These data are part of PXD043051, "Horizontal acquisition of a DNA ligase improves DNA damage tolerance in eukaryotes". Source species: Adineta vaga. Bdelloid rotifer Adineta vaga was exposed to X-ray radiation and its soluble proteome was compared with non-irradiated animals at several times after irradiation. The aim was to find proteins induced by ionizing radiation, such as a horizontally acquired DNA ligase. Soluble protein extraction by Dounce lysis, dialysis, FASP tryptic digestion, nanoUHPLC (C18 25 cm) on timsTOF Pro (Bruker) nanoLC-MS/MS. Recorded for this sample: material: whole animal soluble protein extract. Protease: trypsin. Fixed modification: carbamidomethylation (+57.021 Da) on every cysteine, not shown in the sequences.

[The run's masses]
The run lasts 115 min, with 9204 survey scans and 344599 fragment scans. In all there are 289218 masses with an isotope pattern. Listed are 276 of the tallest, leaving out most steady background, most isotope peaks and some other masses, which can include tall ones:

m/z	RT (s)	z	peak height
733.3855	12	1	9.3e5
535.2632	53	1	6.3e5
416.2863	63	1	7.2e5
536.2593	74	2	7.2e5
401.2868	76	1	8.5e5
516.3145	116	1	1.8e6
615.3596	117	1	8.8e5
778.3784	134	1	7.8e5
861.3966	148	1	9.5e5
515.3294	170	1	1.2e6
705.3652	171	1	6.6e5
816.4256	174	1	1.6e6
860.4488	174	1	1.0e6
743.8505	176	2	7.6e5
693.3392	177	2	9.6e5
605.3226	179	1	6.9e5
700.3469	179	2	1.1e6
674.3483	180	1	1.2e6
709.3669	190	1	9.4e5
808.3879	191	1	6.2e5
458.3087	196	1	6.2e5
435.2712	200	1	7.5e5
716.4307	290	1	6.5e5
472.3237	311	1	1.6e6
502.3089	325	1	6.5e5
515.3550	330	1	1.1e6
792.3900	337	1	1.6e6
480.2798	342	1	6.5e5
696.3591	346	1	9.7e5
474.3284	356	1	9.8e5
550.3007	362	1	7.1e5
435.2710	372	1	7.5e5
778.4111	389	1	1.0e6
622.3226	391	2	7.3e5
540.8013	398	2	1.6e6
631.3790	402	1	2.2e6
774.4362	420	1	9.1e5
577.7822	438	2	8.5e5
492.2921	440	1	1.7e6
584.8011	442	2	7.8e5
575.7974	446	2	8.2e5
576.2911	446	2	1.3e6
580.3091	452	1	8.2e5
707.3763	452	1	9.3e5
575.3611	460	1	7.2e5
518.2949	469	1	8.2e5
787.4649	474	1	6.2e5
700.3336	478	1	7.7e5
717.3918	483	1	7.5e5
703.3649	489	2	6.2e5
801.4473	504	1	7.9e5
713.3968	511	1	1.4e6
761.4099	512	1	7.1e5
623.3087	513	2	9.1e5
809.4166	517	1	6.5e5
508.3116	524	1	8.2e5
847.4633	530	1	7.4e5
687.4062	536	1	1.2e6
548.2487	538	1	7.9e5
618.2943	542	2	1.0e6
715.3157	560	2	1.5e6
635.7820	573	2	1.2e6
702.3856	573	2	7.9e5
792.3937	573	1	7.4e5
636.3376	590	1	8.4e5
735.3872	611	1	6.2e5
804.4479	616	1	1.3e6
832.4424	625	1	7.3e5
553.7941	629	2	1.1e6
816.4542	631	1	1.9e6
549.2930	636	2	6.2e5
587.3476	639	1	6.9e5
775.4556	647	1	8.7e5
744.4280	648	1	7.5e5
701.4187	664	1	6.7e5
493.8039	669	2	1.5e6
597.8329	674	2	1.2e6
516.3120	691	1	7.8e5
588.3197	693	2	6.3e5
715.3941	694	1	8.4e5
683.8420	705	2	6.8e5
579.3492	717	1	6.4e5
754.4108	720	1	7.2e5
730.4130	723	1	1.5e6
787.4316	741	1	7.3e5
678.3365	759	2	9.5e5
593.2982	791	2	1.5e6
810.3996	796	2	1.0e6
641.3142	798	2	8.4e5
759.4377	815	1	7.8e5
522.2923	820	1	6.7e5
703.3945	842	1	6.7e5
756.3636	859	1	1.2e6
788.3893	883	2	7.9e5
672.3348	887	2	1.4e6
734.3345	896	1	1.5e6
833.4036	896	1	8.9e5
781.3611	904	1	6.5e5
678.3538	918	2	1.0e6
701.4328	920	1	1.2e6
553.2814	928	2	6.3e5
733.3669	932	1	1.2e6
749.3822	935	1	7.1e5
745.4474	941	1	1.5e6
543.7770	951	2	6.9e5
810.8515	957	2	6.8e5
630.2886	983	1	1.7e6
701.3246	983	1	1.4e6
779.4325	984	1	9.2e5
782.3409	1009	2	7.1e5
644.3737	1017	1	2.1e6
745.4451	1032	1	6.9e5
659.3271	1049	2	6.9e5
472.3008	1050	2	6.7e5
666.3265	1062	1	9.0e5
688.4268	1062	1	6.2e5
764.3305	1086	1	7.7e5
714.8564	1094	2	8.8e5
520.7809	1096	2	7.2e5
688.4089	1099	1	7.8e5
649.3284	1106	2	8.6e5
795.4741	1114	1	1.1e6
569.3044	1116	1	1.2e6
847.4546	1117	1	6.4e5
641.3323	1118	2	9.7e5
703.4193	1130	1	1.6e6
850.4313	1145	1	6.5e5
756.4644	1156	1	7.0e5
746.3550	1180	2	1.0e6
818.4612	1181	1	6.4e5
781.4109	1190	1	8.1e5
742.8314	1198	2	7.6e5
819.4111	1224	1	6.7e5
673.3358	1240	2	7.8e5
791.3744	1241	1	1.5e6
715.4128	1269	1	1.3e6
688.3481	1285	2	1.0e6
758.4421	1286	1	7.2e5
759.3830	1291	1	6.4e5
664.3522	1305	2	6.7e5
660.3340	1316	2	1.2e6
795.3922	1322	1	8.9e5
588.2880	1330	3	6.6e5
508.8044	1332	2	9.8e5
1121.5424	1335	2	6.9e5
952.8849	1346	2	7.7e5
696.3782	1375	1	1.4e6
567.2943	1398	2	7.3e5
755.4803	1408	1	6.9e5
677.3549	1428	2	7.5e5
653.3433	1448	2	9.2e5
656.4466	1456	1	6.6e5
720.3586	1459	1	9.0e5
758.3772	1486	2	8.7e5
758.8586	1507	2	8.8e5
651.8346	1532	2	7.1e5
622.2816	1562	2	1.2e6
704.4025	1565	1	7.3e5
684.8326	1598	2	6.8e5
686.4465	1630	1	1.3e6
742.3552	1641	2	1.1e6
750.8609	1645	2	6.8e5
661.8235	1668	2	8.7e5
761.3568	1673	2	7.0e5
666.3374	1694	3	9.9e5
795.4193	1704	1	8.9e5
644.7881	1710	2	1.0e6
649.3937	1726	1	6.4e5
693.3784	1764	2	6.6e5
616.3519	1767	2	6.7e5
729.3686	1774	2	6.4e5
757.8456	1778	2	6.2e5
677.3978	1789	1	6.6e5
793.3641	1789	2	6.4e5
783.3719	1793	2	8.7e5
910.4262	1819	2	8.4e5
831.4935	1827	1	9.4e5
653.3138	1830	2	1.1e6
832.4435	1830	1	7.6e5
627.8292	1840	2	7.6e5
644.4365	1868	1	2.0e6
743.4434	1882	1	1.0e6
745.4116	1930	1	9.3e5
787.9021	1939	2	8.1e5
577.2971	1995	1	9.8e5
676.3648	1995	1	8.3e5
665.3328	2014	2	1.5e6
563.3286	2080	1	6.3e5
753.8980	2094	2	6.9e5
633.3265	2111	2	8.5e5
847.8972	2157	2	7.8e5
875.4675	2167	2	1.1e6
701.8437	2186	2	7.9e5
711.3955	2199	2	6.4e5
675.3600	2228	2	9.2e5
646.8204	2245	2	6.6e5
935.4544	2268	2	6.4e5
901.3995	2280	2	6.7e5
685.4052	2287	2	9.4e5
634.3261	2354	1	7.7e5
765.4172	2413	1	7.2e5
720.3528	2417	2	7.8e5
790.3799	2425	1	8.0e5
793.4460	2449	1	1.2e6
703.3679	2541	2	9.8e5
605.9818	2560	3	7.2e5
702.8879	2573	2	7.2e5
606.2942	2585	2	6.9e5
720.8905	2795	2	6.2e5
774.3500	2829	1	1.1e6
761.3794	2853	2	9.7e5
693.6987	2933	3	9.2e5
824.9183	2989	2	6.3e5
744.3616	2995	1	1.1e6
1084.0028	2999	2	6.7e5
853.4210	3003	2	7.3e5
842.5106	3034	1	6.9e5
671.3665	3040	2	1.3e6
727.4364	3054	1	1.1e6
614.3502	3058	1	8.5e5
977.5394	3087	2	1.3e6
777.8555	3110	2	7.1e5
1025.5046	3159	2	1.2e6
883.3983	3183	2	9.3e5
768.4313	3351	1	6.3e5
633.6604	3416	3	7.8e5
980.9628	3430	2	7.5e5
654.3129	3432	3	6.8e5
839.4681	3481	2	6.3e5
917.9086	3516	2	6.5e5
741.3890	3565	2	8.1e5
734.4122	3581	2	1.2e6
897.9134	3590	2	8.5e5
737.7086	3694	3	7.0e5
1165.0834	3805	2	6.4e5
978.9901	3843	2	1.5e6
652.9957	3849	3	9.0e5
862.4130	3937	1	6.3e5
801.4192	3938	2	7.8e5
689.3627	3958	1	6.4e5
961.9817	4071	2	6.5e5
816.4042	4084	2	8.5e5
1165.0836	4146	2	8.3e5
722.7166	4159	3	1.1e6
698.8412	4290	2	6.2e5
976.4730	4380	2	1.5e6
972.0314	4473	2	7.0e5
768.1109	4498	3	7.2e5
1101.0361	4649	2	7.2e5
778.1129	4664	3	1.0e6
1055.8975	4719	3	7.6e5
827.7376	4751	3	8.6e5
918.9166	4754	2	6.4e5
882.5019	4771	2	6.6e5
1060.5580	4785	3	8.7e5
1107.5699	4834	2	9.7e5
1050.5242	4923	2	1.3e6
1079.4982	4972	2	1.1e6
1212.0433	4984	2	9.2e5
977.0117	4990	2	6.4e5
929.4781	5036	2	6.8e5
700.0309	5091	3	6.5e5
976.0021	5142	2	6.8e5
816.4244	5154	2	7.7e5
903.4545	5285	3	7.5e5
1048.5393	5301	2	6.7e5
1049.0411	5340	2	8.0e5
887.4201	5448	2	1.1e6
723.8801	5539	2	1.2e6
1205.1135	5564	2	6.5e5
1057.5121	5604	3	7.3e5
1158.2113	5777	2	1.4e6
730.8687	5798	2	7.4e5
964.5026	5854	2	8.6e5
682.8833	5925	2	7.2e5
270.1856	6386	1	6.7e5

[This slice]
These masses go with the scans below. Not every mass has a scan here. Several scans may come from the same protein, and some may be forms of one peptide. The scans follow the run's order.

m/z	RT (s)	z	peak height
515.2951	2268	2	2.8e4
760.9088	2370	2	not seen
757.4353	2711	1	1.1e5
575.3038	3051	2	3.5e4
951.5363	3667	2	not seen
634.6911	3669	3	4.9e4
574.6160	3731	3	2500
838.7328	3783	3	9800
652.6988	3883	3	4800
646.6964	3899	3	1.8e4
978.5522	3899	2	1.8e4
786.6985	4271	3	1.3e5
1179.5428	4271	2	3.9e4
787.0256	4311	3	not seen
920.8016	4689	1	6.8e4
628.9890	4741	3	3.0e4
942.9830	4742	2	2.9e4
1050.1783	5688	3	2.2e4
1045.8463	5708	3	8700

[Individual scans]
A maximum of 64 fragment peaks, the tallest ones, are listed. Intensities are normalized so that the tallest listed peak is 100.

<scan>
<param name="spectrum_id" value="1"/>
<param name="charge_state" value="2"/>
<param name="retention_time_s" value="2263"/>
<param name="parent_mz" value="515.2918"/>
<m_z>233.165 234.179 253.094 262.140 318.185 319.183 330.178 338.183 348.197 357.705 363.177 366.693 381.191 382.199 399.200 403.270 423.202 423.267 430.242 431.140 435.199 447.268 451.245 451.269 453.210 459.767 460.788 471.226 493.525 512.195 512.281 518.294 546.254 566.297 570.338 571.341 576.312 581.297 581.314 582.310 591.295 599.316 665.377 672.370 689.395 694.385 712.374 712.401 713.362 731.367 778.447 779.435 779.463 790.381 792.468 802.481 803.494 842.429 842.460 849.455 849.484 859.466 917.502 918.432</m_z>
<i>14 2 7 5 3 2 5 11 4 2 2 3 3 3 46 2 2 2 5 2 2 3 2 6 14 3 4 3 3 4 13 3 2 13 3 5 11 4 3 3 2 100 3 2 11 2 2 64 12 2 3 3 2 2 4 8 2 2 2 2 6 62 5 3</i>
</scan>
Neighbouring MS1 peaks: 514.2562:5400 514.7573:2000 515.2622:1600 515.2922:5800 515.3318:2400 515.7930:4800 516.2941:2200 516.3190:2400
Marked peaks: 262.140 -> y2+; 399.200 -> y3+; 512.281 -> y4+; 599.316 -> y5+; 712.401 -> y6+; 859.466 -> y7+; 430.242 -> y7++; 318.185 -> b3+; 518.294 -> b5+; 381.191 -> y3-H2O+; 581.297 -> y5-H2O+; 694.385 -> y6-H2O+; 842.429 -> y7-NH3+; 253.094 -> internal HD; 338.183 -> internal SIH; 451.269 -> internal ISIH; 453.210 -> internal SIHD
Likeliest peptide: GLFISIHDK
Chance of being right: 99%

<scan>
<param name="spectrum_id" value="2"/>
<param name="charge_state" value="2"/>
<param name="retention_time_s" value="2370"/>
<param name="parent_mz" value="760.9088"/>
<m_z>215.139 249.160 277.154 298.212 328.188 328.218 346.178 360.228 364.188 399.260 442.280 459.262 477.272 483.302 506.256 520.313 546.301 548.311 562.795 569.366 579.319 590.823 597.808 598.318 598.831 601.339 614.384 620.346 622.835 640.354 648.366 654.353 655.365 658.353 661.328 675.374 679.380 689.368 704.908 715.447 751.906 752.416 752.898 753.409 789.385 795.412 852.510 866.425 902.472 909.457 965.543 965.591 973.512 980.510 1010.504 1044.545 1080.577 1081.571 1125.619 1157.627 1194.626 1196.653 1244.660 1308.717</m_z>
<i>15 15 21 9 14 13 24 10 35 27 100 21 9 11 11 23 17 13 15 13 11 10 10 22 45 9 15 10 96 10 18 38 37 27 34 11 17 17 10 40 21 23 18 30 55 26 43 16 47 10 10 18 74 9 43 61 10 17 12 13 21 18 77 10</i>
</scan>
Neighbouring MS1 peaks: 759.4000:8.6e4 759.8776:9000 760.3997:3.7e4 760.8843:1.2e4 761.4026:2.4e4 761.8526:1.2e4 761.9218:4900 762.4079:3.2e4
Marked peaks: 546.301 -> y4+; 661.328 -> y5+; 789.385 -> y6+; 902.472 -> y7+; 973.512 -> y8+; 1044.545 -> y9+; 1157.627 -> y10+; 579.319 -> y10++; 1244.660 -> y11+; 622.835 -> y11++; 679.380 -> y12++; 277.154 -> b2+; 364.188 -> b3+; 477.272 -> b4+; 548.311 -> b5+; 346.178 -> b3-H2O+; 459.262 -> b4-H2O+; 601.339 -> b6-H2O+; 249.160 -> a2+; 520.313 -> a5+; 751.906 -> p-H2O++
Likeliest peptide: YISLAALQDRNEK
Chance of being right: 99%

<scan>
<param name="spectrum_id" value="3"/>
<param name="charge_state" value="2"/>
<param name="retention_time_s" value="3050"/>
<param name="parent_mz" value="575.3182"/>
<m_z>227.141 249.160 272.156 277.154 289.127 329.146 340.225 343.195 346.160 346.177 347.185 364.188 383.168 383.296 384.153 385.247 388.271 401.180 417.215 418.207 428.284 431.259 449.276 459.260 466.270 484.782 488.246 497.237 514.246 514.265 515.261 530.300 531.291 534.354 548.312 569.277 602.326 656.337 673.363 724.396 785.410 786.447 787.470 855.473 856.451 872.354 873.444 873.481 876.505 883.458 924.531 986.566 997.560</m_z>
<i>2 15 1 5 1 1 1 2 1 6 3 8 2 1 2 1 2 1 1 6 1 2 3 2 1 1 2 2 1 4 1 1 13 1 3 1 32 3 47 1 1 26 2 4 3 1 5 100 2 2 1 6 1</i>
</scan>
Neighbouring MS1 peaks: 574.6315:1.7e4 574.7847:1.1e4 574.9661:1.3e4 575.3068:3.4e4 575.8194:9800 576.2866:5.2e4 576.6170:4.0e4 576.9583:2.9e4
Compared with scan 2, the neutral mass is about 371.18 Da lighter. Recurring here: scan 2's b2+, b3+ and b5+. Shifted by that mass: that scan's y6+ to 418.207 (y3+ here), y7+ to 531.291 (y4+ here), y8+ to 602.326 (y5+ here), y9+ to 673.363 (y6+ here), y10+ to 786.447 (y7+ here).
Marked peaks: 418.207 -> y3+; 531.291 -> y4+; 602.326 -> y5+; 673.363 -> y6+; 786.447 -> y7+; 873.481 -> y8+; 986.566 -> y9+; 277.154 -> b2+; 364.188 -> b3+; 548.312 -> b5+; 401.180 -> y3-NH3+; 514.265 -> y4-NH3+; 656.337 -> y6-NH3+; 855.473 -> y8-H2O+; 856.451 -> y8-NH3+; 484.782 -> y9-H2O++; 346.177 -> b3-H2O+; 459.260 -> b4-H2O+; 530.300 -> b5-H2O+; 249.160 -> a2+; 385.247 -> internal ISLA
Likeliest peptide: YISLAALQDR
Chance of being right: 99%

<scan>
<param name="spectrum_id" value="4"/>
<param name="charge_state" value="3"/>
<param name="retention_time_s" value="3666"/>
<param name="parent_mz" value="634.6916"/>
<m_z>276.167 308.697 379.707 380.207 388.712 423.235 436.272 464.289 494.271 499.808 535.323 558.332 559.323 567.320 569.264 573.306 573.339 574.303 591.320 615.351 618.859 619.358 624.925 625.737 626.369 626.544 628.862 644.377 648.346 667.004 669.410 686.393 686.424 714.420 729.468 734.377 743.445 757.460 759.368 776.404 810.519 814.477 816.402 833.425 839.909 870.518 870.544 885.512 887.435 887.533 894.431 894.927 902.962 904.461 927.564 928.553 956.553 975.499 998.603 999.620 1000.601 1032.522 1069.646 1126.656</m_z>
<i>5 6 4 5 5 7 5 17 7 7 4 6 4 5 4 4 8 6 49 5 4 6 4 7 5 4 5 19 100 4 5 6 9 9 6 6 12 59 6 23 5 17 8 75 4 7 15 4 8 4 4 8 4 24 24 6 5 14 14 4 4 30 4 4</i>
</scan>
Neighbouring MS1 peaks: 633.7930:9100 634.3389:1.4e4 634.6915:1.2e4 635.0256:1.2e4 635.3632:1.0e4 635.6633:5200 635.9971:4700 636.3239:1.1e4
Marked peaks: 276.167 -> y2+; 423.235 -> y3+; 494.271 -> y4+; 591.320 -> y5+; 648.346 -> y6+; 776.404 -> y7+; 833.425 -> y8+; 904.461 -> y9+; 975.499 -> y10+; 1032.522 -> y11+; 573.306 -> y12++; 644.377 -> b6+; 757.460 -> b7+; 870.544 -> b8+; 927.564 -> b9+; 464.289 -> b9++; 998.603 -> b10+; 499.808 -> b10++; 1069.646 -> b11+; 535.323 -> b11++; 1126.656 -> b12+; 574.303 -> y5-NH3+; 816.402 -> y8-NH3+; 887.435 -> y9-NH3+; 626.369 -> b6-H2O+; 618.859 -> b13-H2O++; 729.468 -> a7+; 558.332 -> internal PSFLI; 615.351 -> internal PSFLIG
Likeliest peptide: ALKPSFLIGAAGQGPAFTR
Chance of being right: 99%

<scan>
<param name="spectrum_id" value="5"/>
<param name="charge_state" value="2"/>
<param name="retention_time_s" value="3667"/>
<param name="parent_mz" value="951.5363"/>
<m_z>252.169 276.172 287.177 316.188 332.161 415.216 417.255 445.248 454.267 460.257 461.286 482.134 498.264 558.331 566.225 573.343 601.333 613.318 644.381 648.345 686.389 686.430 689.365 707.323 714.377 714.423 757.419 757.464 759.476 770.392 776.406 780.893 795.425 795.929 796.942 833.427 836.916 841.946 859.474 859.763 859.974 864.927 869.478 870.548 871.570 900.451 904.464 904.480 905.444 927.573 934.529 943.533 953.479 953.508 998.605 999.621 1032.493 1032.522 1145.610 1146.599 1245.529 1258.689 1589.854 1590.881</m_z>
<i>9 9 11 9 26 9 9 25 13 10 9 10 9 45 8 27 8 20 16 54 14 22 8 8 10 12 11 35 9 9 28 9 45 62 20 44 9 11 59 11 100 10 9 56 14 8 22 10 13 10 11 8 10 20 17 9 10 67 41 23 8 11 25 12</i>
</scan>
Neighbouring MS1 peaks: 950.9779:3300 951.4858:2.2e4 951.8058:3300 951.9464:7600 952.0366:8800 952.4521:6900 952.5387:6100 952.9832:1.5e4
The same neutral mass as scan 4, in a different charge state and at about the same time. Shared peaks include scan 4's b8+, b9+, b10+, y6+, y7+, y8+, y9+ and y11+.
Marked peaks: 648.345 -> y6+; 776.406 -> y7+; 833.427 -> y8+; 904.464 -> y9+; 1032.522 -> y11+; 1145.610 -> y12+; 1258.689 -> y13+; 1589.854 -> y16+; 795.425 -> y16++; 859.474 -> y17++; 644.381 -> b6+; 757.464 -> b7+; 870.548 -> b8+; 927.573 -> b9+; 998.605 -> b10+; 332.161 -> internal PSF; 445.248 -> internal PSFL; 460.257 -> internal KPSF; 558.331 -> internal PSFLI; 795.929 -> y16++ isotope; 859.974 -> y17++ isotope
Likeliest peptide: ALKPSFLIGAAGQGPAFTR
Chance of being right: 99%

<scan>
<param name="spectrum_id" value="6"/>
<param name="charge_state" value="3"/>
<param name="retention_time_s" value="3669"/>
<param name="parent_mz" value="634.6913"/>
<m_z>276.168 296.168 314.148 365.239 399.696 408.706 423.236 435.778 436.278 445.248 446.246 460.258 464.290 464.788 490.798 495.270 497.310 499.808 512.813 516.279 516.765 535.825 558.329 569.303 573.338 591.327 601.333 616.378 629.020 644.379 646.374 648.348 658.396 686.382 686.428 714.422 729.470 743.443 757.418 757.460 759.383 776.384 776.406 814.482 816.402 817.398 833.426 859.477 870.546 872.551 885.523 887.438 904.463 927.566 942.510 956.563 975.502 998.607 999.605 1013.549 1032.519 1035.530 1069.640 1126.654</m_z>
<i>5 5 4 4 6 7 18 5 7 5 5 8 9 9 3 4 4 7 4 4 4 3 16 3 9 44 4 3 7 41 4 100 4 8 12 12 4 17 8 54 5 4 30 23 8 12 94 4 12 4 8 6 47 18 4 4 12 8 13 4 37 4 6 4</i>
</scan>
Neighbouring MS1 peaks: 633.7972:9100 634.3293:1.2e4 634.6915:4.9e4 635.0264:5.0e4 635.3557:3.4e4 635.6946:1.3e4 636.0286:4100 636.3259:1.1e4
Same precursor as scan 4 and at about the same time. The peaks in common include that scan's y3+, y5+, y6+, y7+, y8+, y9+, y10+ and y11+.
Marked peaks: 276.168 -> y2+; 423.236 -> y3+; 591.327 -> y5+; 296.168 -> y5++; 648.348 -> y6+; 776.406 -> y7+; 833.426 -> y8+; 904.463 -> y9+; 975.502 -> y10+; 1032.519 -> y11+; 516.765 -> y11++; 859.477 -> y17++; 497.310 -> b5+; 644.379 -> b6+; 757.460 -> b7+; 870.546 -> b8+; 435.778 -> b8++; 927.566 -> b9+; 464.290 -> b9++; 998.607 -> b10+; 499.808 -> b10++; 1069.640 -> b11+; 1126.654 -> b12+; 759.383 -> y7-NH3+; 816.402 -> y8-NH3+; 408.706 -> y8-NH3++; 887.438 -> y9-NH3+; 490.798 -> b10-H2O++; 616.378 -> a6+; 729.470 -> a7+; 629.020 -> p-NH3+++; 314.148 -> internal AGQG; 445.248 -> internal PSFL; 460.258 -> internal KPSF; 558.329 -> internal PSFLI; 464.788 -> b9++ isotope
Likeliest peptide: ALKPSFLIGAAGQGPAFTR
Chance of being right: 99%

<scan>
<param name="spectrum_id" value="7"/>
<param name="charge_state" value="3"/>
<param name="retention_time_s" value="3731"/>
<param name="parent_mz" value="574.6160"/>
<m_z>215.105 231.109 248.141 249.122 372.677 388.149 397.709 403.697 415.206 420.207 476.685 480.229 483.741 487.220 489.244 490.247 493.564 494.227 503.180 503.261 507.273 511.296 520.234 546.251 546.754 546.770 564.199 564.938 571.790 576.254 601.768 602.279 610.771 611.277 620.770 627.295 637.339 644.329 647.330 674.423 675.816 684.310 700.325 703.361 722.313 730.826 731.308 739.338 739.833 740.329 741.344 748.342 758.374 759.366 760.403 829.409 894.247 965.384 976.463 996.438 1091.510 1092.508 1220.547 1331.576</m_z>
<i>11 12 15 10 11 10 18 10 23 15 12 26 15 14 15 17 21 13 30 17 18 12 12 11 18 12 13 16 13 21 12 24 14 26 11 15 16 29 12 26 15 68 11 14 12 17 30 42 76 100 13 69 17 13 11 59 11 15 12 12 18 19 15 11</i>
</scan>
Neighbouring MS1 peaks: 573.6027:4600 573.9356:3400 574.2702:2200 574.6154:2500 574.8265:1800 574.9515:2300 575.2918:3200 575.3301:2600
Marked peaks: 507.273 -> y4+; 644.329 -> y5+; 758.374 -> y6+; 829.409 -> y7+; 415.206 -> y7++; 976.463 -> y8+; 1091.510 -> y9+; 546.251 -> y9++; 1220.547 -> y10+; 610.771 -> y10++; 684.310 -> y11++; 748.342 -> y12++; 490.247 -> y4-NH3+; 627.295 -> y5-NH3+; 741.344 -> y6-NH3+; 480.229 -> y8-NH3++; 601.768 -> y10-H2O++; 739.338 -> y12-H2O++; 739.833 -> y12-NH3++; 740.329 -> y12-NH3++ isotope; 1092.508 -> y9+ isotope
Likeliest peptide: LIQFEDFANHNAFR
Chance of being right: 99%

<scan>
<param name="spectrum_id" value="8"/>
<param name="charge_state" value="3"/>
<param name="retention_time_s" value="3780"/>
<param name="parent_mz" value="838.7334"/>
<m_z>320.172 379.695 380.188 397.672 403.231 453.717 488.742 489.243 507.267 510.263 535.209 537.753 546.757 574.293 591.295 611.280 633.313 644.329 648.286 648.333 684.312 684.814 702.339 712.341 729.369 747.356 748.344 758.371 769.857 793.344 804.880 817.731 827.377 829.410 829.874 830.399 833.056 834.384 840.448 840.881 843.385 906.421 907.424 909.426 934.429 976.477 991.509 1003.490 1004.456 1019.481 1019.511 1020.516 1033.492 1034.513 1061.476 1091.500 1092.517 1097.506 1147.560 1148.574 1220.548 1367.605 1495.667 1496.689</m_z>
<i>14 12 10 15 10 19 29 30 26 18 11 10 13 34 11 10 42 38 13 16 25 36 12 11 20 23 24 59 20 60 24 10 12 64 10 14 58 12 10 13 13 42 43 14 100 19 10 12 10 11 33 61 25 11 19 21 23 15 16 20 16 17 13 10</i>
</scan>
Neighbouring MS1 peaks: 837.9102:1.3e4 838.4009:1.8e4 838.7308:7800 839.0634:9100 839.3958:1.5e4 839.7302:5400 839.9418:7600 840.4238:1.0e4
Against scan 7, the neutral mass is about 792.35 Da heavier. The peaks in common include that scan's y5+, y6+, y7+, y8+, y9+, y10+, y11++ and y12++.
Marked peaks: 507.267 -> y4+; 644.329 -> y5+; 758.371 -> y6+; 379.695 -> y6++; 829.410 -> y7+; 976.477 -> y8+; 488.742 -> y8++; 1091.500 -> y9+; 1220.548 -> y10+; 1367.605 -> y11+; 684.312 -> y11++; 1495.667 -> y12+; 748.344 -> y12++; 804.880 -> y13++; 320.172 -> b2+; 633.313 -> b5+; 793.344 -> b6+; 906.421 -> b7+; 453.717 -> b7++; 1019.511 -> b8+; 510.263 -> b8++; 1147.560 -> b9+; 574.293 -> b9++; 712.341 -> b11++; 769.857 -> b12++; 843.385 -> b13++; 1004.456 -> b16++; 1061.476 -> b17++; 834.384 -> b13-H2O++; 833.056 -> p-NH3+++; 489.243 -> y8++ isotope; 684.814 -> y11++ isotope; 907.424 -> b7+ isotope; 1148.574 -> b9+ isotope
Likeliest peptide: RYGQQCLIQFEDFANHNAFR
Chance of being right: 99%

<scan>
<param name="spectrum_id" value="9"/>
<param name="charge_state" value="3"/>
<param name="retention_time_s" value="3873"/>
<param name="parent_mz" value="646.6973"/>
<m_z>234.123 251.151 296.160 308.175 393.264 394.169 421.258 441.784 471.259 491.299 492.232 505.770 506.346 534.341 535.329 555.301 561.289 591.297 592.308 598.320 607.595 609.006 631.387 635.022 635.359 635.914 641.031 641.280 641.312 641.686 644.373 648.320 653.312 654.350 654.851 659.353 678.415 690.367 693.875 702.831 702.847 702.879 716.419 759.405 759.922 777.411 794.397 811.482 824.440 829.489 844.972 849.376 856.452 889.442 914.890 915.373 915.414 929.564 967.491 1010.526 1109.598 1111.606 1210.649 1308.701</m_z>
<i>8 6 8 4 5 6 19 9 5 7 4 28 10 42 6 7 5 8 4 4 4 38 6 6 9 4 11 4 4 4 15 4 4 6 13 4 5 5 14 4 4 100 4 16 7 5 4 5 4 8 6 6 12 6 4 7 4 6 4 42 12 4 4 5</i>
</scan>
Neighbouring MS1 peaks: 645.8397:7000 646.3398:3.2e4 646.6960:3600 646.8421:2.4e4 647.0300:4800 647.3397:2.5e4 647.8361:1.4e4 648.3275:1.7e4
Marked peaks: 644.373 -> y5+; 1010.526 -> y9+; 505.770 -> y9++; 1109.598 -> y10+; 555.301 -> y10++; 1210.649 -> y11+; 654.350 -> y12++; 702.879 -> y13++; 609.006 -> y17+++; 251.151 -> b2+; 308.175 -> b3+; 421.258 -> b4+; 534.341 -> b5+; 631.387 -> b6+; 829.489 -> b8+; 693.875 -> y13-H2O++; 811.482 -> b8-H2O+; 491.299 -> b10-H2O++; 759.922 -> b15-NH3++; 393.264 -> a4+; 506.346 -> a5+; 641.031 -> p-NH3+++; 296.160 -> internal PPT
Likeliest peptide: IHGLLPPTVATPN(-nh3)LQVER
Chance of being right: 70%

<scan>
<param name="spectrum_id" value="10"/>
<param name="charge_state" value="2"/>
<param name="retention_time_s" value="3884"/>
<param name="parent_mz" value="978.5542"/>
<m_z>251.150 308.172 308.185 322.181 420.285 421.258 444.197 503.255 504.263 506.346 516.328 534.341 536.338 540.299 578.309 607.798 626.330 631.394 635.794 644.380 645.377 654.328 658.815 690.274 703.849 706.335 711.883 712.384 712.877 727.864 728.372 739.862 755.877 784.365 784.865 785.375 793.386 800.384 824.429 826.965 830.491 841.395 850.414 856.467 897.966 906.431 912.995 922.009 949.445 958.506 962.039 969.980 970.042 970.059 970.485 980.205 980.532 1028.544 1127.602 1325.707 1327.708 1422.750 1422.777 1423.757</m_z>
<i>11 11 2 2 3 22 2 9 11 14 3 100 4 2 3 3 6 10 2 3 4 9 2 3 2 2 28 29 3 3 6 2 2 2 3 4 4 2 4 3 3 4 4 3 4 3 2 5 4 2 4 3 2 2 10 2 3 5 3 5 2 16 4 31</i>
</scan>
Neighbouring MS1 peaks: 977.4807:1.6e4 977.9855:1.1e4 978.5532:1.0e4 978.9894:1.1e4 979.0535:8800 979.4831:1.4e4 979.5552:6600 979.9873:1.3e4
Marked peaks: 644.380 -> y5+; 856.467 -> y7+; 1028.544 -> y9+; 1127.602 -> y10+; 1325.707 -> y12+; 1422.750 -> y13+; 711.883 -> y13++; 922.009 -> y17++; 251.150 -> b2+; 308.172 -> b3+; 421.258 -> b4+; 534.341 -> b5+; 631.394 -> b6+; 826.965 -> b16++; 912.995 -> y17-H2O++; 516.328 -> b5-H2O+; 506.346 -> a5+; 970.042 -> p-NH3++; 712.384 -> y13++ isotope
Likeliest peptide: IHGLLPPTVATPN(deam)LQVER
Chance of being right: 90%
Not ruled out: IHGLLPPTVATPNLQ(deam)VER (confidence 5%)

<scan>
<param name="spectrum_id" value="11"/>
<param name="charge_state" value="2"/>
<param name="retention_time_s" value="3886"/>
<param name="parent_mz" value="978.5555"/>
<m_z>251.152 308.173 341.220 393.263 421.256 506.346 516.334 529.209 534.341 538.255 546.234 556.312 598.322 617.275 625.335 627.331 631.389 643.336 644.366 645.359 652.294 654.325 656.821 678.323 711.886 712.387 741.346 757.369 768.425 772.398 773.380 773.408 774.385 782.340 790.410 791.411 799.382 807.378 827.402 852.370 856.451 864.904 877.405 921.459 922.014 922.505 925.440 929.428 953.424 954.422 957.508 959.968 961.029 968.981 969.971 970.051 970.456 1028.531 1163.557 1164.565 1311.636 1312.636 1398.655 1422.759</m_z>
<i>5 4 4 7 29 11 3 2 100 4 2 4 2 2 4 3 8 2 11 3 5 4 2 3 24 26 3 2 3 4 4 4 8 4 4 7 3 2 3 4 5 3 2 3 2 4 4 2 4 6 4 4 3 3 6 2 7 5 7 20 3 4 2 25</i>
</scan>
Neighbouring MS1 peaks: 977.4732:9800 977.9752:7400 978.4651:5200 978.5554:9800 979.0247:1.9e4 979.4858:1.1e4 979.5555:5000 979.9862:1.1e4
The same precursor as scan 10 and at about the same time. Shared peaks include that scan's b5+, b6+, y5+, y7+, y9+, y13+, y13++ and y17++.
Marked peaks: 644.366 -> y5+; 856.451 -> y7+; 957.508 -> y8+; 1028.531 -> y9+; 1422.759 -> y13+; 711.886 -> y13++; 768.425 -> y14++; 922.014 -> y17++; 251.152 -> b2+; 308.173 -> b3+; 421.256 -> b4+; 534.341 -> b5+; 631.389 -> b6+; 516.334 -> b5-H2O+; 393.263 -> a4+; 506.346 -> a5+; 970.051 -> p-NH3++; 341.220 -> internal LQV; 712.387 -> y13++ isotope
Likeliest peptide: IHGLLPPTVATPN(deam)LQVER
Chance of being right: 60%
Not ruled out: IHGLLPPTVATPNLQ(deam)VER (confidence 35%)

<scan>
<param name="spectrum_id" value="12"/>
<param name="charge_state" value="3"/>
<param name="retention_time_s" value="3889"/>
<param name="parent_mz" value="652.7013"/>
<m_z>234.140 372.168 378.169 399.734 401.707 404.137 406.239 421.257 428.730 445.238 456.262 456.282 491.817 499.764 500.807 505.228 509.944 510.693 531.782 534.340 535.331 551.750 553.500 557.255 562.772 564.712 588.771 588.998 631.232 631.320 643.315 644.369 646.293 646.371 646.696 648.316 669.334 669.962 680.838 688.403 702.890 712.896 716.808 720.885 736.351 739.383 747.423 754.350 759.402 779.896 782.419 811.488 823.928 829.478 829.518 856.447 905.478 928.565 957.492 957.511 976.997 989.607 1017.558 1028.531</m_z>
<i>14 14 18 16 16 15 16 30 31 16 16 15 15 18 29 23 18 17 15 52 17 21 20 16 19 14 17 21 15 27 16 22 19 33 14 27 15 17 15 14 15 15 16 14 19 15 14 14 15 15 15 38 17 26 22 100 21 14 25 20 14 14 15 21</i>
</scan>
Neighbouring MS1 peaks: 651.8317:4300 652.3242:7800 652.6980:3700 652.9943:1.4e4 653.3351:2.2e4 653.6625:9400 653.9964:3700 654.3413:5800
The same neutral mass as scan 10, at another charge and at about the same time. Recurring here: that scan's b4+, b5+, y5+, y7+ and y9+.
Marked peaks: 644.369 -> y5+; 759.402 -> y6+; 856.447 -> y7+; 428.730 -> y7++; 957.492 -> y8+; 1028.531 -> y9+; 421.257 -> b4+; 534.340 -> b5+; 829.478 -> b8+; 928.565 -> b9+; 702.890 -> y13-H2O++; 811.488 -> b8-H2O+; 406.239 -> b8-H2O++; 646.696 -> p-H2O+++
Likeliest peptide: IHGLLPPTVATPN(deam)LQVER
Chance of being right: 85%

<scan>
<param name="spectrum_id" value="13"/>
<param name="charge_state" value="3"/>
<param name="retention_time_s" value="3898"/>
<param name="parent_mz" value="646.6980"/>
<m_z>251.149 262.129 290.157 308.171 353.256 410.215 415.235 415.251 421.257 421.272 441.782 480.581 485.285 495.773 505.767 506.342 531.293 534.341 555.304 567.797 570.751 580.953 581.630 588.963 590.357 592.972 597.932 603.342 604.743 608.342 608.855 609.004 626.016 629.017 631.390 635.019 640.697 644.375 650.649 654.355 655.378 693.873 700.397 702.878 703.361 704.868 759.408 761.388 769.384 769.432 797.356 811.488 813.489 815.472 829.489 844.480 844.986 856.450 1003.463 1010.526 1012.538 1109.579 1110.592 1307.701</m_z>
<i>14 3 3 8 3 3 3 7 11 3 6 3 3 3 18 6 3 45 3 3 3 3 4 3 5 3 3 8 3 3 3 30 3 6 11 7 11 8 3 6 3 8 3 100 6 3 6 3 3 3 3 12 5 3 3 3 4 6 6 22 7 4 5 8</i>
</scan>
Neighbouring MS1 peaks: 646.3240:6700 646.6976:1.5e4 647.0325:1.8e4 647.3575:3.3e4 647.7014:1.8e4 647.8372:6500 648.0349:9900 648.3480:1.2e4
Against scan 12, the neutral mass is about 18.01 Da lighter. Shared peaks include scan 12's b4+, b5+, b8+ and y5+. Shifted by that mass: that scan's y9+ to 1010.526.
Marked peaks: 531.293 -> y4+; 644.375 -> y5+; 1010.526 -> y9+; 505.767 -> y9++; 1109.579 -> y10+; 555.304 -> y10++; 1307.701 -> y12+; 654.355 -> y12++; 702.878 -> y13++; 759.408 -> y14++; 844.480 -> y16++; 609.004 -> y17+++; 251.149 -> b2+; 308.171 -> b3+; 421.257 -> b4+; 534.341 -> b5+; 631.390 -> b6+; 829.489 -> b8+; 415.251 -> b8++; 693.873 -> y13-H2O++; 290.157 -> b3-H2O+; 811.488 -> b8-H2O+; 590.357 -> b12-H2O++; 506.342 -> a5+; 640.697 -> p-H2O+++; 844.986 -> y16++ isotope; 1110.592 -> y10+ isotope
Likeliest peptide: IHGLLPPTVATPN(-nh3)LQVER
Chance of being right: 70%

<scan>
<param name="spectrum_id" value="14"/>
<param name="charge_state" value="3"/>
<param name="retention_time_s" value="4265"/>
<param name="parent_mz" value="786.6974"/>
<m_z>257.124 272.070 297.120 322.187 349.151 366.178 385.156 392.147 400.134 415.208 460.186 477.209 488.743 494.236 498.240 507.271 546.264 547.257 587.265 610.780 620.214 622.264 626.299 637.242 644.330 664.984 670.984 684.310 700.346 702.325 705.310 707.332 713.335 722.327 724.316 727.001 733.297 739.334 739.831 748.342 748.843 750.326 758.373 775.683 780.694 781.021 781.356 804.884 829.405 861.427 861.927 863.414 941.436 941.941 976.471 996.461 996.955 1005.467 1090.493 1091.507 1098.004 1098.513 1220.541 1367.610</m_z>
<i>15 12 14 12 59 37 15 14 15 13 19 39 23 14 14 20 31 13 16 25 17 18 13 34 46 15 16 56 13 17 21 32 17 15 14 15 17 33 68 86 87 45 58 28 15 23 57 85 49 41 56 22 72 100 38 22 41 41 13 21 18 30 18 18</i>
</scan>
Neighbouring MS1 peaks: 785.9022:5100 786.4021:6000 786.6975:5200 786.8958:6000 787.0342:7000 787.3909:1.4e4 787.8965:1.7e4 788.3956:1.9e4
Relative to scan 8, this peptide measures about 156.11 Da lighter. Recurring here: that scan's y8+, y8++, y9+, y10+, y11+, y11++, y12++ and y13++. Shifted by that mass: that scan's b5+ to 477.209 (b4+ here), b6+ to 637.242 (b5+ here), b7+ to 750.326 (b6+ here), b8+ to 863.414 (b7+ here).
Marked peaks: 322.187 -> y2+; 507.271 -> y4+; 644.330 -> y5+; 758.373 -> y6+; 829.405 -> y7+; 415.208 -> y7++; 976.471 -> y8+; 488.743 -> y8++; 1091.507 -> y9+; 546.264 -> y9++; 1220.541 -> y10+; 610.780 -> y10++; 1367.610 -> y11+; 684.310 -> y11++; 748.342 -> y12++; 804.884 -> y13++; 861.427 -> y14++; 941.436 -> y15++; 1005.467 -> y16++; 713.335 -> y17+++; 1098.004 -> y18++; 349.151 -> b3+; 477.209 -> b4+; 637.242 -> b5+; 750.326 -> b6+; 863.414 -> b7+; 739.334 -> y12-H2O++; 739.831 -> y12-NH3++; 996.461 -> y16-H2O++; 996.955 -> y16-NH3++; 460.186 -> b4-NH3+; 620.214 -> b5-NH3+; 733.297 -> b6-NH3+; 722.327 -> a6+; 780.694 -> p-H2O+++; 781.021 -> p-NH3+++; 257.124 -> internal QQ; 392.147 -> internal FED; 748.843 -> y12++ isotope; 781.356 -> p-NH3+++ isotope; 861.927 -> y14++ isotope; 941.941 -> y15++ isotope; 1098.513 -> y18++ isotope
Likeliest peptide: YGQQCLIQFEDFANHNAFR
Chance of being right: 99%

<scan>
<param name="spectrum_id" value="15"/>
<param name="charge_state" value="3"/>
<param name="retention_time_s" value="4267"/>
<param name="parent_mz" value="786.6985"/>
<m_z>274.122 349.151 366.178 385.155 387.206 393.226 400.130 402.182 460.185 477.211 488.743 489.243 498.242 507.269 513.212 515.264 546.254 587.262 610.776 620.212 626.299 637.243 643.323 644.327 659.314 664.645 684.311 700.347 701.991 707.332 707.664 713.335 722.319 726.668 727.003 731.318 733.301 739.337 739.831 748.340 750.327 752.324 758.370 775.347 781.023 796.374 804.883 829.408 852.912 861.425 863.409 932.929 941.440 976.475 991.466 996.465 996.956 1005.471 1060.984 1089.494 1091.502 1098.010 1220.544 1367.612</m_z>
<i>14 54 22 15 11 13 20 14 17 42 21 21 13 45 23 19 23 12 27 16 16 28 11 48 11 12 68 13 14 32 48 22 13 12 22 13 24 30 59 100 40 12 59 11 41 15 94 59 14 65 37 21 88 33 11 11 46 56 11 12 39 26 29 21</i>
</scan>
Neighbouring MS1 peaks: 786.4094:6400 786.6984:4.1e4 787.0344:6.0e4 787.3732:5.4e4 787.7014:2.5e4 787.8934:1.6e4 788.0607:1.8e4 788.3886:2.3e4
Same precursor as scan 14 and at about the same time. Recurring here: that scan's y11++, y12++, y13++, y14++, y15++, y16++, y17+++ and y18++.
Marked peaks: 393.226 -> y3+; 507.269 -> y4+; 644.327 -> y5+; 758.370 -> y6+; 829.408 -> y7+; 976.475 -> y8+; 488.743 -> y8++; 1091.502 -> y9+; 546.254 -> y9++; 1220.544 -> y10+; 610.776 -> y10++; 1367.612 -> y11+; 684.311 -> y11++; 748.340 -> y12++; 804.883 -> y13++; 861.425 -> y14++; 941.440 -> y15++; 1005.471 -> y16++; 713.335 -> y17+++; 1098.010 -> y18++; 349.151 -> b3+; 477.211 -> b4+; 637.243 -> b5+; 750.327 -> b6+; 863.409 -> b7+; 991.466 -> b8+; 739.337 -> y12-H2O++; 739.831 -> y12-NH3++; 796.374 -> y13-NH3++; 852.912 -> y14-NH3++; 932.929 -> y15-NH3++; 996.465 -> y16-H2O++; 996.956 -> y16-NH3++; 1060.984 -> y17-NH3++; 1089.494 -> y18-NH3++; 460.185 -> b4-NH3+; 620.212 -> b5-NH3+; 733.301 -> b6-NH3+; 781.023 -> p-NH3+++; 274.122 -> internal CL; 387.206 -> internal CLI; 402.182 -> internal QCL; 515.264 -> internal QCLI; 489.243 -> y8++ isotope
Likeliest peptide: YGQQCLIQFEDFANHNAFR
Chance of being right: 99%

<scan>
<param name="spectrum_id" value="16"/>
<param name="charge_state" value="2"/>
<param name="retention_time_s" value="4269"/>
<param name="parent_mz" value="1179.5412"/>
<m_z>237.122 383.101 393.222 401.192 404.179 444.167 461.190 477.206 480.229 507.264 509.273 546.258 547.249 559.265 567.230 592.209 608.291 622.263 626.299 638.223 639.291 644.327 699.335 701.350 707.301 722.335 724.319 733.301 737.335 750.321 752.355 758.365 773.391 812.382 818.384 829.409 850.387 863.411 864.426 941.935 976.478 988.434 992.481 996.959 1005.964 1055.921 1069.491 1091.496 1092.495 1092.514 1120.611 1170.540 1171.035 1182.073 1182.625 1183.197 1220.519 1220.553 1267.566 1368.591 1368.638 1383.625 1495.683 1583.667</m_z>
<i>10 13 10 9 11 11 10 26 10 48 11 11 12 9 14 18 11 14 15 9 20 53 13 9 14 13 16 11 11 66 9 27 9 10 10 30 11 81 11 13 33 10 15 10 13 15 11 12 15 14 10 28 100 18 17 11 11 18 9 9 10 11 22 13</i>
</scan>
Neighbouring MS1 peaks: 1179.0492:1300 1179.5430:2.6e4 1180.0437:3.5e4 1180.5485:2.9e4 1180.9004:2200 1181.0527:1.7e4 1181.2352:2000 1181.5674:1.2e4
The same neutral mass as scan 14, in a different charge state and at about the same time. The peaks in common include that scan's y4+, y5+, y6+, y7+, y8+, y9+, y9++ and y10+.
Marked peaks: 393.222 -> y3+; 507.264 -> y4+; 644.327 -> y5+; 758.365 -> y6+; 829.409 -> y7+; 976.478 -> y8+; 1091.496 -> y9+; 546.258 -> y9++; 1220.553 -> y10+; 1495.683 -> y12+; 1069.491 -> y17++; 477.206 -> b4+; 750.321 -> b6+; 863.411 -> b7+; 1267.566 -> b10+; 1092.495 -> b18++; 812.382 -> y7-NH3+; 996.959 -> y16-NH3++; 733.301 -> b6-NH3+; 1583.667 -> b13-NH3+; 1170.540 -> p-H2O++; 1171.035 -> p-NH3++
Likeliest peptide: YGQQCLIQFEDFANHNAFR
Chance of being right: 99%

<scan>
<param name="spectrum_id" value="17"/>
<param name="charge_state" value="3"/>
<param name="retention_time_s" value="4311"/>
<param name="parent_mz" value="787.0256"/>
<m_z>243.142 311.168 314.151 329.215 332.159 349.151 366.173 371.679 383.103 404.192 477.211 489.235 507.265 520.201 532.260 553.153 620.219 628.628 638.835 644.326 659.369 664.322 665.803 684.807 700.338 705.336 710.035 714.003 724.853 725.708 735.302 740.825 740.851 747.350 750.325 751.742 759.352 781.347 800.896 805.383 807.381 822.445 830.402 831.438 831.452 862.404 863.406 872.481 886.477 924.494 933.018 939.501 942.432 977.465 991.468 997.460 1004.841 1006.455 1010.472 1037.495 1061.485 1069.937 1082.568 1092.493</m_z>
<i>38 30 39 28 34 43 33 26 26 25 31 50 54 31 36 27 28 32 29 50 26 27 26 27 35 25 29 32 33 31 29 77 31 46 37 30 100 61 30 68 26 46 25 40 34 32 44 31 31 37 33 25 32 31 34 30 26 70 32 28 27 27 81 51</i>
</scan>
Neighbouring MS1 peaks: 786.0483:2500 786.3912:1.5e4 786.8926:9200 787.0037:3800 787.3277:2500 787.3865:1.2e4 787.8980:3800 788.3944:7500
Compared with scan 15, this peptide measures about 0.98 Da heavier. The peaks in common include that scan's b3+, b4+, b6+, b7+, b8+, y4+ and y5+. Shifted by that mass, divided by the ion's charge: scan 15's y6+ to 759.352, y7+ to 830.402, y8+ to 977.465, y8++ to 489.235, y9+ to 1092.493.
Marked peaks: 507.265 -> y4+; 644.326 -> y5+; 759.352 -> y6+; 830.402 -> y7+; 977.465 -> y8+; 489.235 -> y8++; 1092.493 -> y9+; 684.807 -> y11++; 805.383 -> y13++; 349.151 -> b3+; 477.211 -> b4+; 750.325 -> b6+; 863.406 -> b7+; 991.468 -> b8+; 314.151 -> y5-NH3++; 997.460 -> y16-NH3++; 1061.485 -> y17-NH3++; 620.219 -> b5-NH3+; 781.347 -> p-NH3+++; 520.201 -> internal QFED
Likeliest peptide: YGQQCLIQFEDFAN(deam)HNAFR
Chance of being right: 98%

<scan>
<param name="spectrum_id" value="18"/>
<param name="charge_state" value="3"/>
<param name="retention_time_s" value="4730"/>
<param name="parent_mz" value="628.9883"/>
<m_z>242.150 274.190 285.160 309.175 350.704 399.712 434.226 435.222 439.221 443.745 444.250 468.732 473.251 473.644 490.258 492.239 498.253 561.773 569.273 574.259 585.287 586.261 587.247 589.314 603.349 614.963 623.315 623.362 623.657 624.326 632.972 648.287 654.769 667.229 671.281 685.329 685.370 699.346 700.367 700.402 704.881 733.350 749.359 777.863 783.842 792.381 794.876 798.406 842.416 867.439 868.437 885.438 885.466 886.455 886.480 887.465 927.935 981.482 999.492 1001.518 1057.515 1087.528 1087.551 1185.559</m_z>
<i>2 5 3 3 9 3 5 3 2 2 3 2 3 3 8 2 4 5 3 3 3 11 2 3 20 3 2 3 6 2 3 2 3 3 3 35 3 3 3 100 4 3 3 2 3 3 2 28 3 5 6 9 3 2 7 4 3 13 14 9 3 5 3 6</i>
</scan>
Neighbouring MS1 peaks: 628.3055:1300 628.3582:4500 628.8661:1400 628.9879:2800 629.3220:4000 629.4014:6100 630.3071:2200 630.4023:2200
Marked peaks: 274.190 -> y2+; 490.258 -> y4+; 603.349 -> y5+; 700.402 -> y6+; 350.704 -> y6++; 886.480 -> y7+; 443.745 -> y7++; 1087.551 -> y9+; 586.261 -> b5+; 685.329 -> b6+; 798.406 -> b7+; 399.712 -> b7++; 885.438 -> b8+; 999.492 -> b9+; 1185.559 -> b10+; 435.222 -> y7-NH3++; 699.346 -> y12-NH3++; 867.439 -> b8-H2O+; 434.226 -> b8-H2O++; 981.482 -> b9-H2O+; 623.315 -> p-NH3+++; 868.437 -> b8-H2O+ isotope
Likeliest peptide: GH(ox)IFDVLSNWPITDVR
Chance of being right: 70%

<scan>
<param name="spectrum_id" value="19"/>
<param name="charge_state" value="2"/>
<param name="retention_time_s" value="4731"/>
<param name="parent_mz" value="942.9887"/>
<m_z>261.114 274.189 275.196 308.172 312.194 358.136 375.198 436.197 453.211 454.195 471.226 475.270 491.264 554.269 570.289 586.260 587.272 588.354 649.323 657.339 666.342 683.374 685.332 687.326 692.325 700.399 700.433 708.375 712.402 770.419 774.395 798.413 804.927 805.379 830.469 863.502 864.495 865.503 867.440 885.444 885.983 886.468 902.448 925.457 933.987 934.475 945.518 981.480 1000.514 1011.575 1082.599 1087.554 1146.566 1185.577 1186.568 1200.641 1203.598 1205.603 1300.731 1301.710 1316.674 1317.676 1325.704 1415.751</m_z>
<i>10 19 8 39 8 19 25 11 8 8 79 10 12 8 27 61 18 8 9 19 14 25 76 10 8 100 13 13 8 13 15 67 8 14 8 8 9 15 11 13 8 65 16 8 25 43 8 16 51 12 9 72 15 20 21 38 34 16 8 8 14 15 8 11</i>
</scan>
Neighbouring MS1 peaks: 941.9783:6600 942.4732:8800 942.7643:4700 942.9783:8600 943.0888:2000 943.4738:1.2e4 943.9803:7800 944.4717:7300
Marked peaks: 274.189 -> y2+; 700.399 -> y6+; 886.468 -> y7+; 1000.514 -> y8+; 1087.554 -> y9+; 1200.641 -> y10+; 471.226 -> b4+; 586.260 -> b5+; 685.332 -> b6+; 798.413 -> b7+; 885.444 -> b8+; 1185.577 -> b10+; 683.374 -> y6-NH3+; 867.440 -> b8-H2O+; 981.480 -> b9-H2O+; 657.339 -> a6+; 770.419 -> a7+; 933.987 -> p-H2O++; 934.475 -> p-NH3++
Likeliest peptide: GH(ox)IFDVLSNWPITDVR
Chance of being right: 30%

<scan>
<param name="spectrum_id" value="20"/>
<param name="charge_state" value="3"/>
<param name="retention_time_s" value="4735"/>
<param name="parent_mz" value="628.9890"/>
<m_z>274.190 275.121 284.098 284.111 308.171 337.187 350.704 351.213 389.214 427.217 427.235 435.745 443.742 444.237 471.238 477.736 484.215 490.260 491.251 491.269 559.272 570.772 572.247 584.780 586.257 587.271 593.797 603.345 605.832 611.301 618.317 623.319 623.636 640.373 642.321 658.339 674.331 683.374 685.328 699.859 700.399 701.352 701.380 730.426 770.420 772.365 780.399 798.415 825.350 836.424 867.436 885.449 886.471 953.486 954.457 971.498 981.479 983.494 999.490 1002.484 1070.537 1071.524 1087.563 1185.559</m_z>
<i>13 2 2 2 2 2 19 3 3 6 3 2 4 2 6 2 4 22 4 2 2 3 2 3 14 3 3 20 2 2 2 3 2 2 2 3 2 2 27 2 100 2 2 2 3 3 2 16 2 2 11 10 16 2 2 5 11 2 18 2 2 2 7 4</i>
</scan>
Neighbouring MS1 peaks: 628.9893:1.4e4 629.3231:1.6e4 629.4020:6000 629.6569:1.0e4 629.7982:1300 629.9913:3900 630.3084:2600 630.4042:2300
Marked peaks: 274.190 -> y2+; 389.214 -> y3+; 490.260 -> y4+; 603.345 -> y5+; 700.399 -> y6+; 350.704 -> y6++; 886.471 -> y7+; 443.742 -> y7++; 1087.563 -> y9+; 471.238 -> b4+; 586.257 -> b5+; 685.328 -> b6+; 798.415 -> b7+; 885.449 -> b8+; 999.490 -> b9+; 1185.559 -> b10+; 683.374 -> y6-NH3+; 983.494 -> y8-NH3+; 1070.537 -> y9-NH3+; 780.399 -> b7-H2O+; 867.436 -> b8-H2O+; 981.479 -> b9-H2O+; 491.251 -> b9-H2O++; 584.780 -> b10-NH3++; 770.420 -> a7+; 971.498 -> a9+; 623.319 -> p-NH3+++; 427.217 -> internal PITD
Likeliest peptide: GH(ox)IFDVLSNWPITDVR
Chance of being right: 55%

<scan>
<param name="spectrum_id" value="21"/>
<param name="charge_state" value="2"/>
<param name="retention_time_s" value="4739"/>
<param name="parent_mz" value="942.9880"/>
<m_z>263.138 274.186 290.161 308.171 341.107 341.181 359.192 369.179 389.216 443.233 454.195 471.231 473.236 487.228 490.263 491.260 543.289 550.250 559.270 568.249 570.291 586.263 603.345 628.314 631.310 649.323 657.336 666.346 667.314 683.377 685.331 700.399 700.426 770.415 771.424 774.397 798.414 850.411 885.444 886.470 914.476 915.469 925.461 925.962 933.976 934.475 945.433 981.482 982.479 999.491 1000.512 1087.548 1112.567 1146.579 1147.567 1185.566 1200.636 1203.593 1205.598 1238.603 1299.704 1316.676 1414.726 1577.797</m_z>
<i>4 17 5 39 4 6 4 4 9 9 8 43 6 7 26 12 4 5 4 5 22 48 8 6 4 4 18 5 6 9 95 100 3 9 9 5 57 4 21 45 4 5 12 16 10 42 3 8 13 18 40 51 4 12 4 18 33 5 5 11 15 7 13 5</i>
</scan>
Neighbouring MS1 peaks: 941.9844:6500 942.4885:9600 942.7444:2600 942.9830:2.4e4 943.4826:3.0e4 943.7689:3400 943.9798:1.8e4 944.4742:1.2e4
Marked peaks: -
Likeliest peptide: not identified

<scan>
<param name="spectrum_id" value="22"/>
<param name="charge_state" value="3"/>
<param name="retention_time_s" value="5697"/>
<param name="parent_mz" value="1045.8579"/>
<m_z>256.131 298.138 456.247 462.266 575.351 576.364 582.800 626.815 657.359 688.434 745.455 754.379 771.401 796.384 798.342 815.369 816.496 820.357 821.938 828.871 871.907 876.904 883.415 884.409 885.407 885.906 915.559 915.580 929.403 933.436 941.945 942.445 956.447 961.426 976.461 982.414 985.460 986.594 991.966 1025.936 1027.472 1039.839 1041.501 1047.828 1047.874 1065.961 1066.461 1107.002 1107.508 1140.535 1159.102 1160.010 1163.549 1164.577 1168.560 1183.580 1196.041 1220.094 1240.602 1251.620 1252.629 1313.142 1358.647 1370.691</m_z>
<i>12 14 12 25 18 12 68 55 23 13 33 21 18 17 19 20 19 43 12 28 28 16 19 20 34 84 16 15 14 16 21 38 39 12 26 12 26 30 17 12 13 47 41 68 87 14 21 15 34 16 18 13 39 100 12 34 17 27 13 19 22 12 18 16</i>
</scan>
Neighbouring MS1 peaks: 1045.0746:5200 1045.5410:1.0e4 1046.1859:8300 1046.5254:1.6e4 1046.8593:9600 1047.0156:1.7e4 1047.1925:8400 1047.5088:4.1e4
Marked peaks: 462.266 -> y4+; 575.351 -> y5+; 688.434 -> y6+; 745.455 -> y7+; 816.496 -> y8+; 915.559 -> y9+; 986.594 -> y10+; 1160.010 -> b20++; 1065.961 -> b18-H2O++; 1066.461 -> b18-NH3++; 1039.839 -> p-NH3+++
Likeliest peptide: YREQYCTFNDDIQGTASVAVAGILSSLR picked at isotope +1
Chance of being right: 40%
Not ruled out: YREQYCTFN(deam)DDIQGTASVAVAGILSSLR (confidence 30%); YREQYCTFNDDIQ(deam)GTASVAVAGILSSLR (confidence 10%); YREQ(deam)YCTFNDDIQGTASVAVAGILSSLR (confidence 10%)

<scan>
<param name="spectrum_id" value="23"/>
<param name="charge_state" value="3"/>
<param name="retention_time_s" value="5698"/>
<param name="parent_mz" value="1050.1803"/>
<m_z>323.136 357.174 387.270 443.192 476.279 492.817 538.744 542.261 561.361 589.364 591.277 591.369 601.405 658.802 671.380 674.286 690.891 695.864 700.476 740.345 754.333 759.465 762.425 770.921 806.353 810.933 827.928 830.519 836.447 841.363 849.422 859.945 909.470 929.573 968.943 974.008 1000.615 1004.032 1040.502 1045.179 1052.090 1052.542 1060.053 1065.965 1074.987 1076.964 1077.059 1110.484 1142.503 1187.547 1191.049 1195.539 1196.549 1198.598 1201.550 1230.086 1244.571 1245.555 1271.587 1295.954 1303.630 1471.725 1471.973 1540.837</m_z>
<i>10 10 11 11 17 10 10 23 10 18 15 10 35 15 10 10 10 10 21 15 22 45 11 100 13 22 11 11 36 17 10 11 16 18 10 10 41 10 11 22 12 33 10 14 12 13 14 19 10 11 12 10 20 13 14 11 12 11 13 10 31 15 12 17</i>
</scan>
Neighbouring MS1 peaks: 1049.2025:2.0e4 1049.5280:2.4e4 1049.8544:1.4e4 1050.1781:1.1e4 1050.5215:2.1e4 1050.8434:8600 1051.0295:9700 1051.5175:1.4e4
Marked peaks: 476.279 -> y4+; 589.364 -> y5+; 759.465 -> y7+; 830.519 -> y8+; 929.573 -> y9+; 1000.615 -> y10+; 740.345 -> b5+; 1074.987 -> b18++; 1110.484 -> b19++; 1195.539 -> b21++; 671.380 -> y14-NH3++; 1065.965 -> b18-H2O++; 1271.587 -> b23-H2O++; 1471.725 -> b27-H2O++; 357.174 -> internal DIQ
Likeliest peptide: YREQYCTFNDDIQGTASVAVAGILSSLR(me)
Chance of being right: 35%

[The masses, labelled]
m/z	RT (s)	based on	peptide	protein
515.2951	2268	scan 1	GLFISIHDK	Malic enzyme (A0A814WYR4)
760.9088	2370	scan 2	YISLAALQDRNEK	Malic enzyme (A0A814WYR4)
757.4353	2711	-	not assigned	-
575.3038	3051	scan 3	YISLAALQDR	Malic enzyme (A0A814WYR4)
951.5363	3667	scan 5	ALKPSFLIGAAGQGPAFTR	Malic enzyme (A0A814WYR4)
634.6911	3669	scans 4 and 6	ALKPSFLIGAAGQGPAFTR	Malic enzyme (A0A814WYR4)
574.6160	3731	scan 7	LIQFEDFANHNAFR	Malic enzyme (A0A814WYR4)
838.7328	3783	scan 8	RYGQQCLIQFEDFANHNAFR	Malic enzyme (A0A814WYR4)
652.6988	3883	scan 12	IHGLLPPTVATPN(deam)LQVER	Malic enzyme (A0A814WYR4)
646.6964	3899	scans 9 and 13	IHGLLPPTVATPN(-nh3)LQVER (uncertain)	Malic enzyme (A0A814WYR4), if the peptide is right
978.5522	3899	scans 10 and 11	IHGLLPPTVATPN(deam)LQVER (site uncertain)	Malic enzyme (A0A814WYR4)
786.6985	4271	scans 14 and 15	YGQQCLIQFEDFANHNAFR	Malic enzyme (A0A814WYR4)
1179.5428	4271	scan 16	YGQQCLIQFEDFANHNAFR	Malic enzyme (A0A814WYR4)
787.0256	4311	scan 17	YGQQCLIQFEDFAN(deam)HNAFR	Malic enzyme (A0A814WYR4)
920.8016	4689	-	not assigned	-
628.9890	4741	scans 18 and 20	GH(ox)IFDVLSNWPITDVR (uncertain)	Malic enzyme (A0A814WYR4), if the peptide is right
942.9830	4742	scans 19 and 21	GH(ox)IFDVLSNWPITDVR (only a guess)	Malic enzyme (A0A814WYR4), if the peptide is right
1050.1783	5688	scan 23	YREQYCTFNDDIQGTASVAVAGILSSLR(me) (only a guess)	Malic enzyme (A0A814WYR4), if the peptide is right
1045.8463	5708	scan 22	YREQYCTFNDDIQGTASVAVAGILSSLR picked at isotope +1 (uncertain)	Malic enzyme (A0A814WYR4)

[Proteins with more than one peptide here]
- Scans 1, 2, 3, 4, 5, 6, 7, 8, 10, 11, 12, 14, 15, 16, 17 and 22: 9 peptides of Malic enzyme (EDS130_LOCUS25942, A0A814WYR4, Adineta ricciae). These scans cover residues 74-91, 106-118, 156-164, 269-288, 293-320 and 406-424 of its 598 residues. Scans 9, 13, 18, 19, 20 and 23 may belong here too.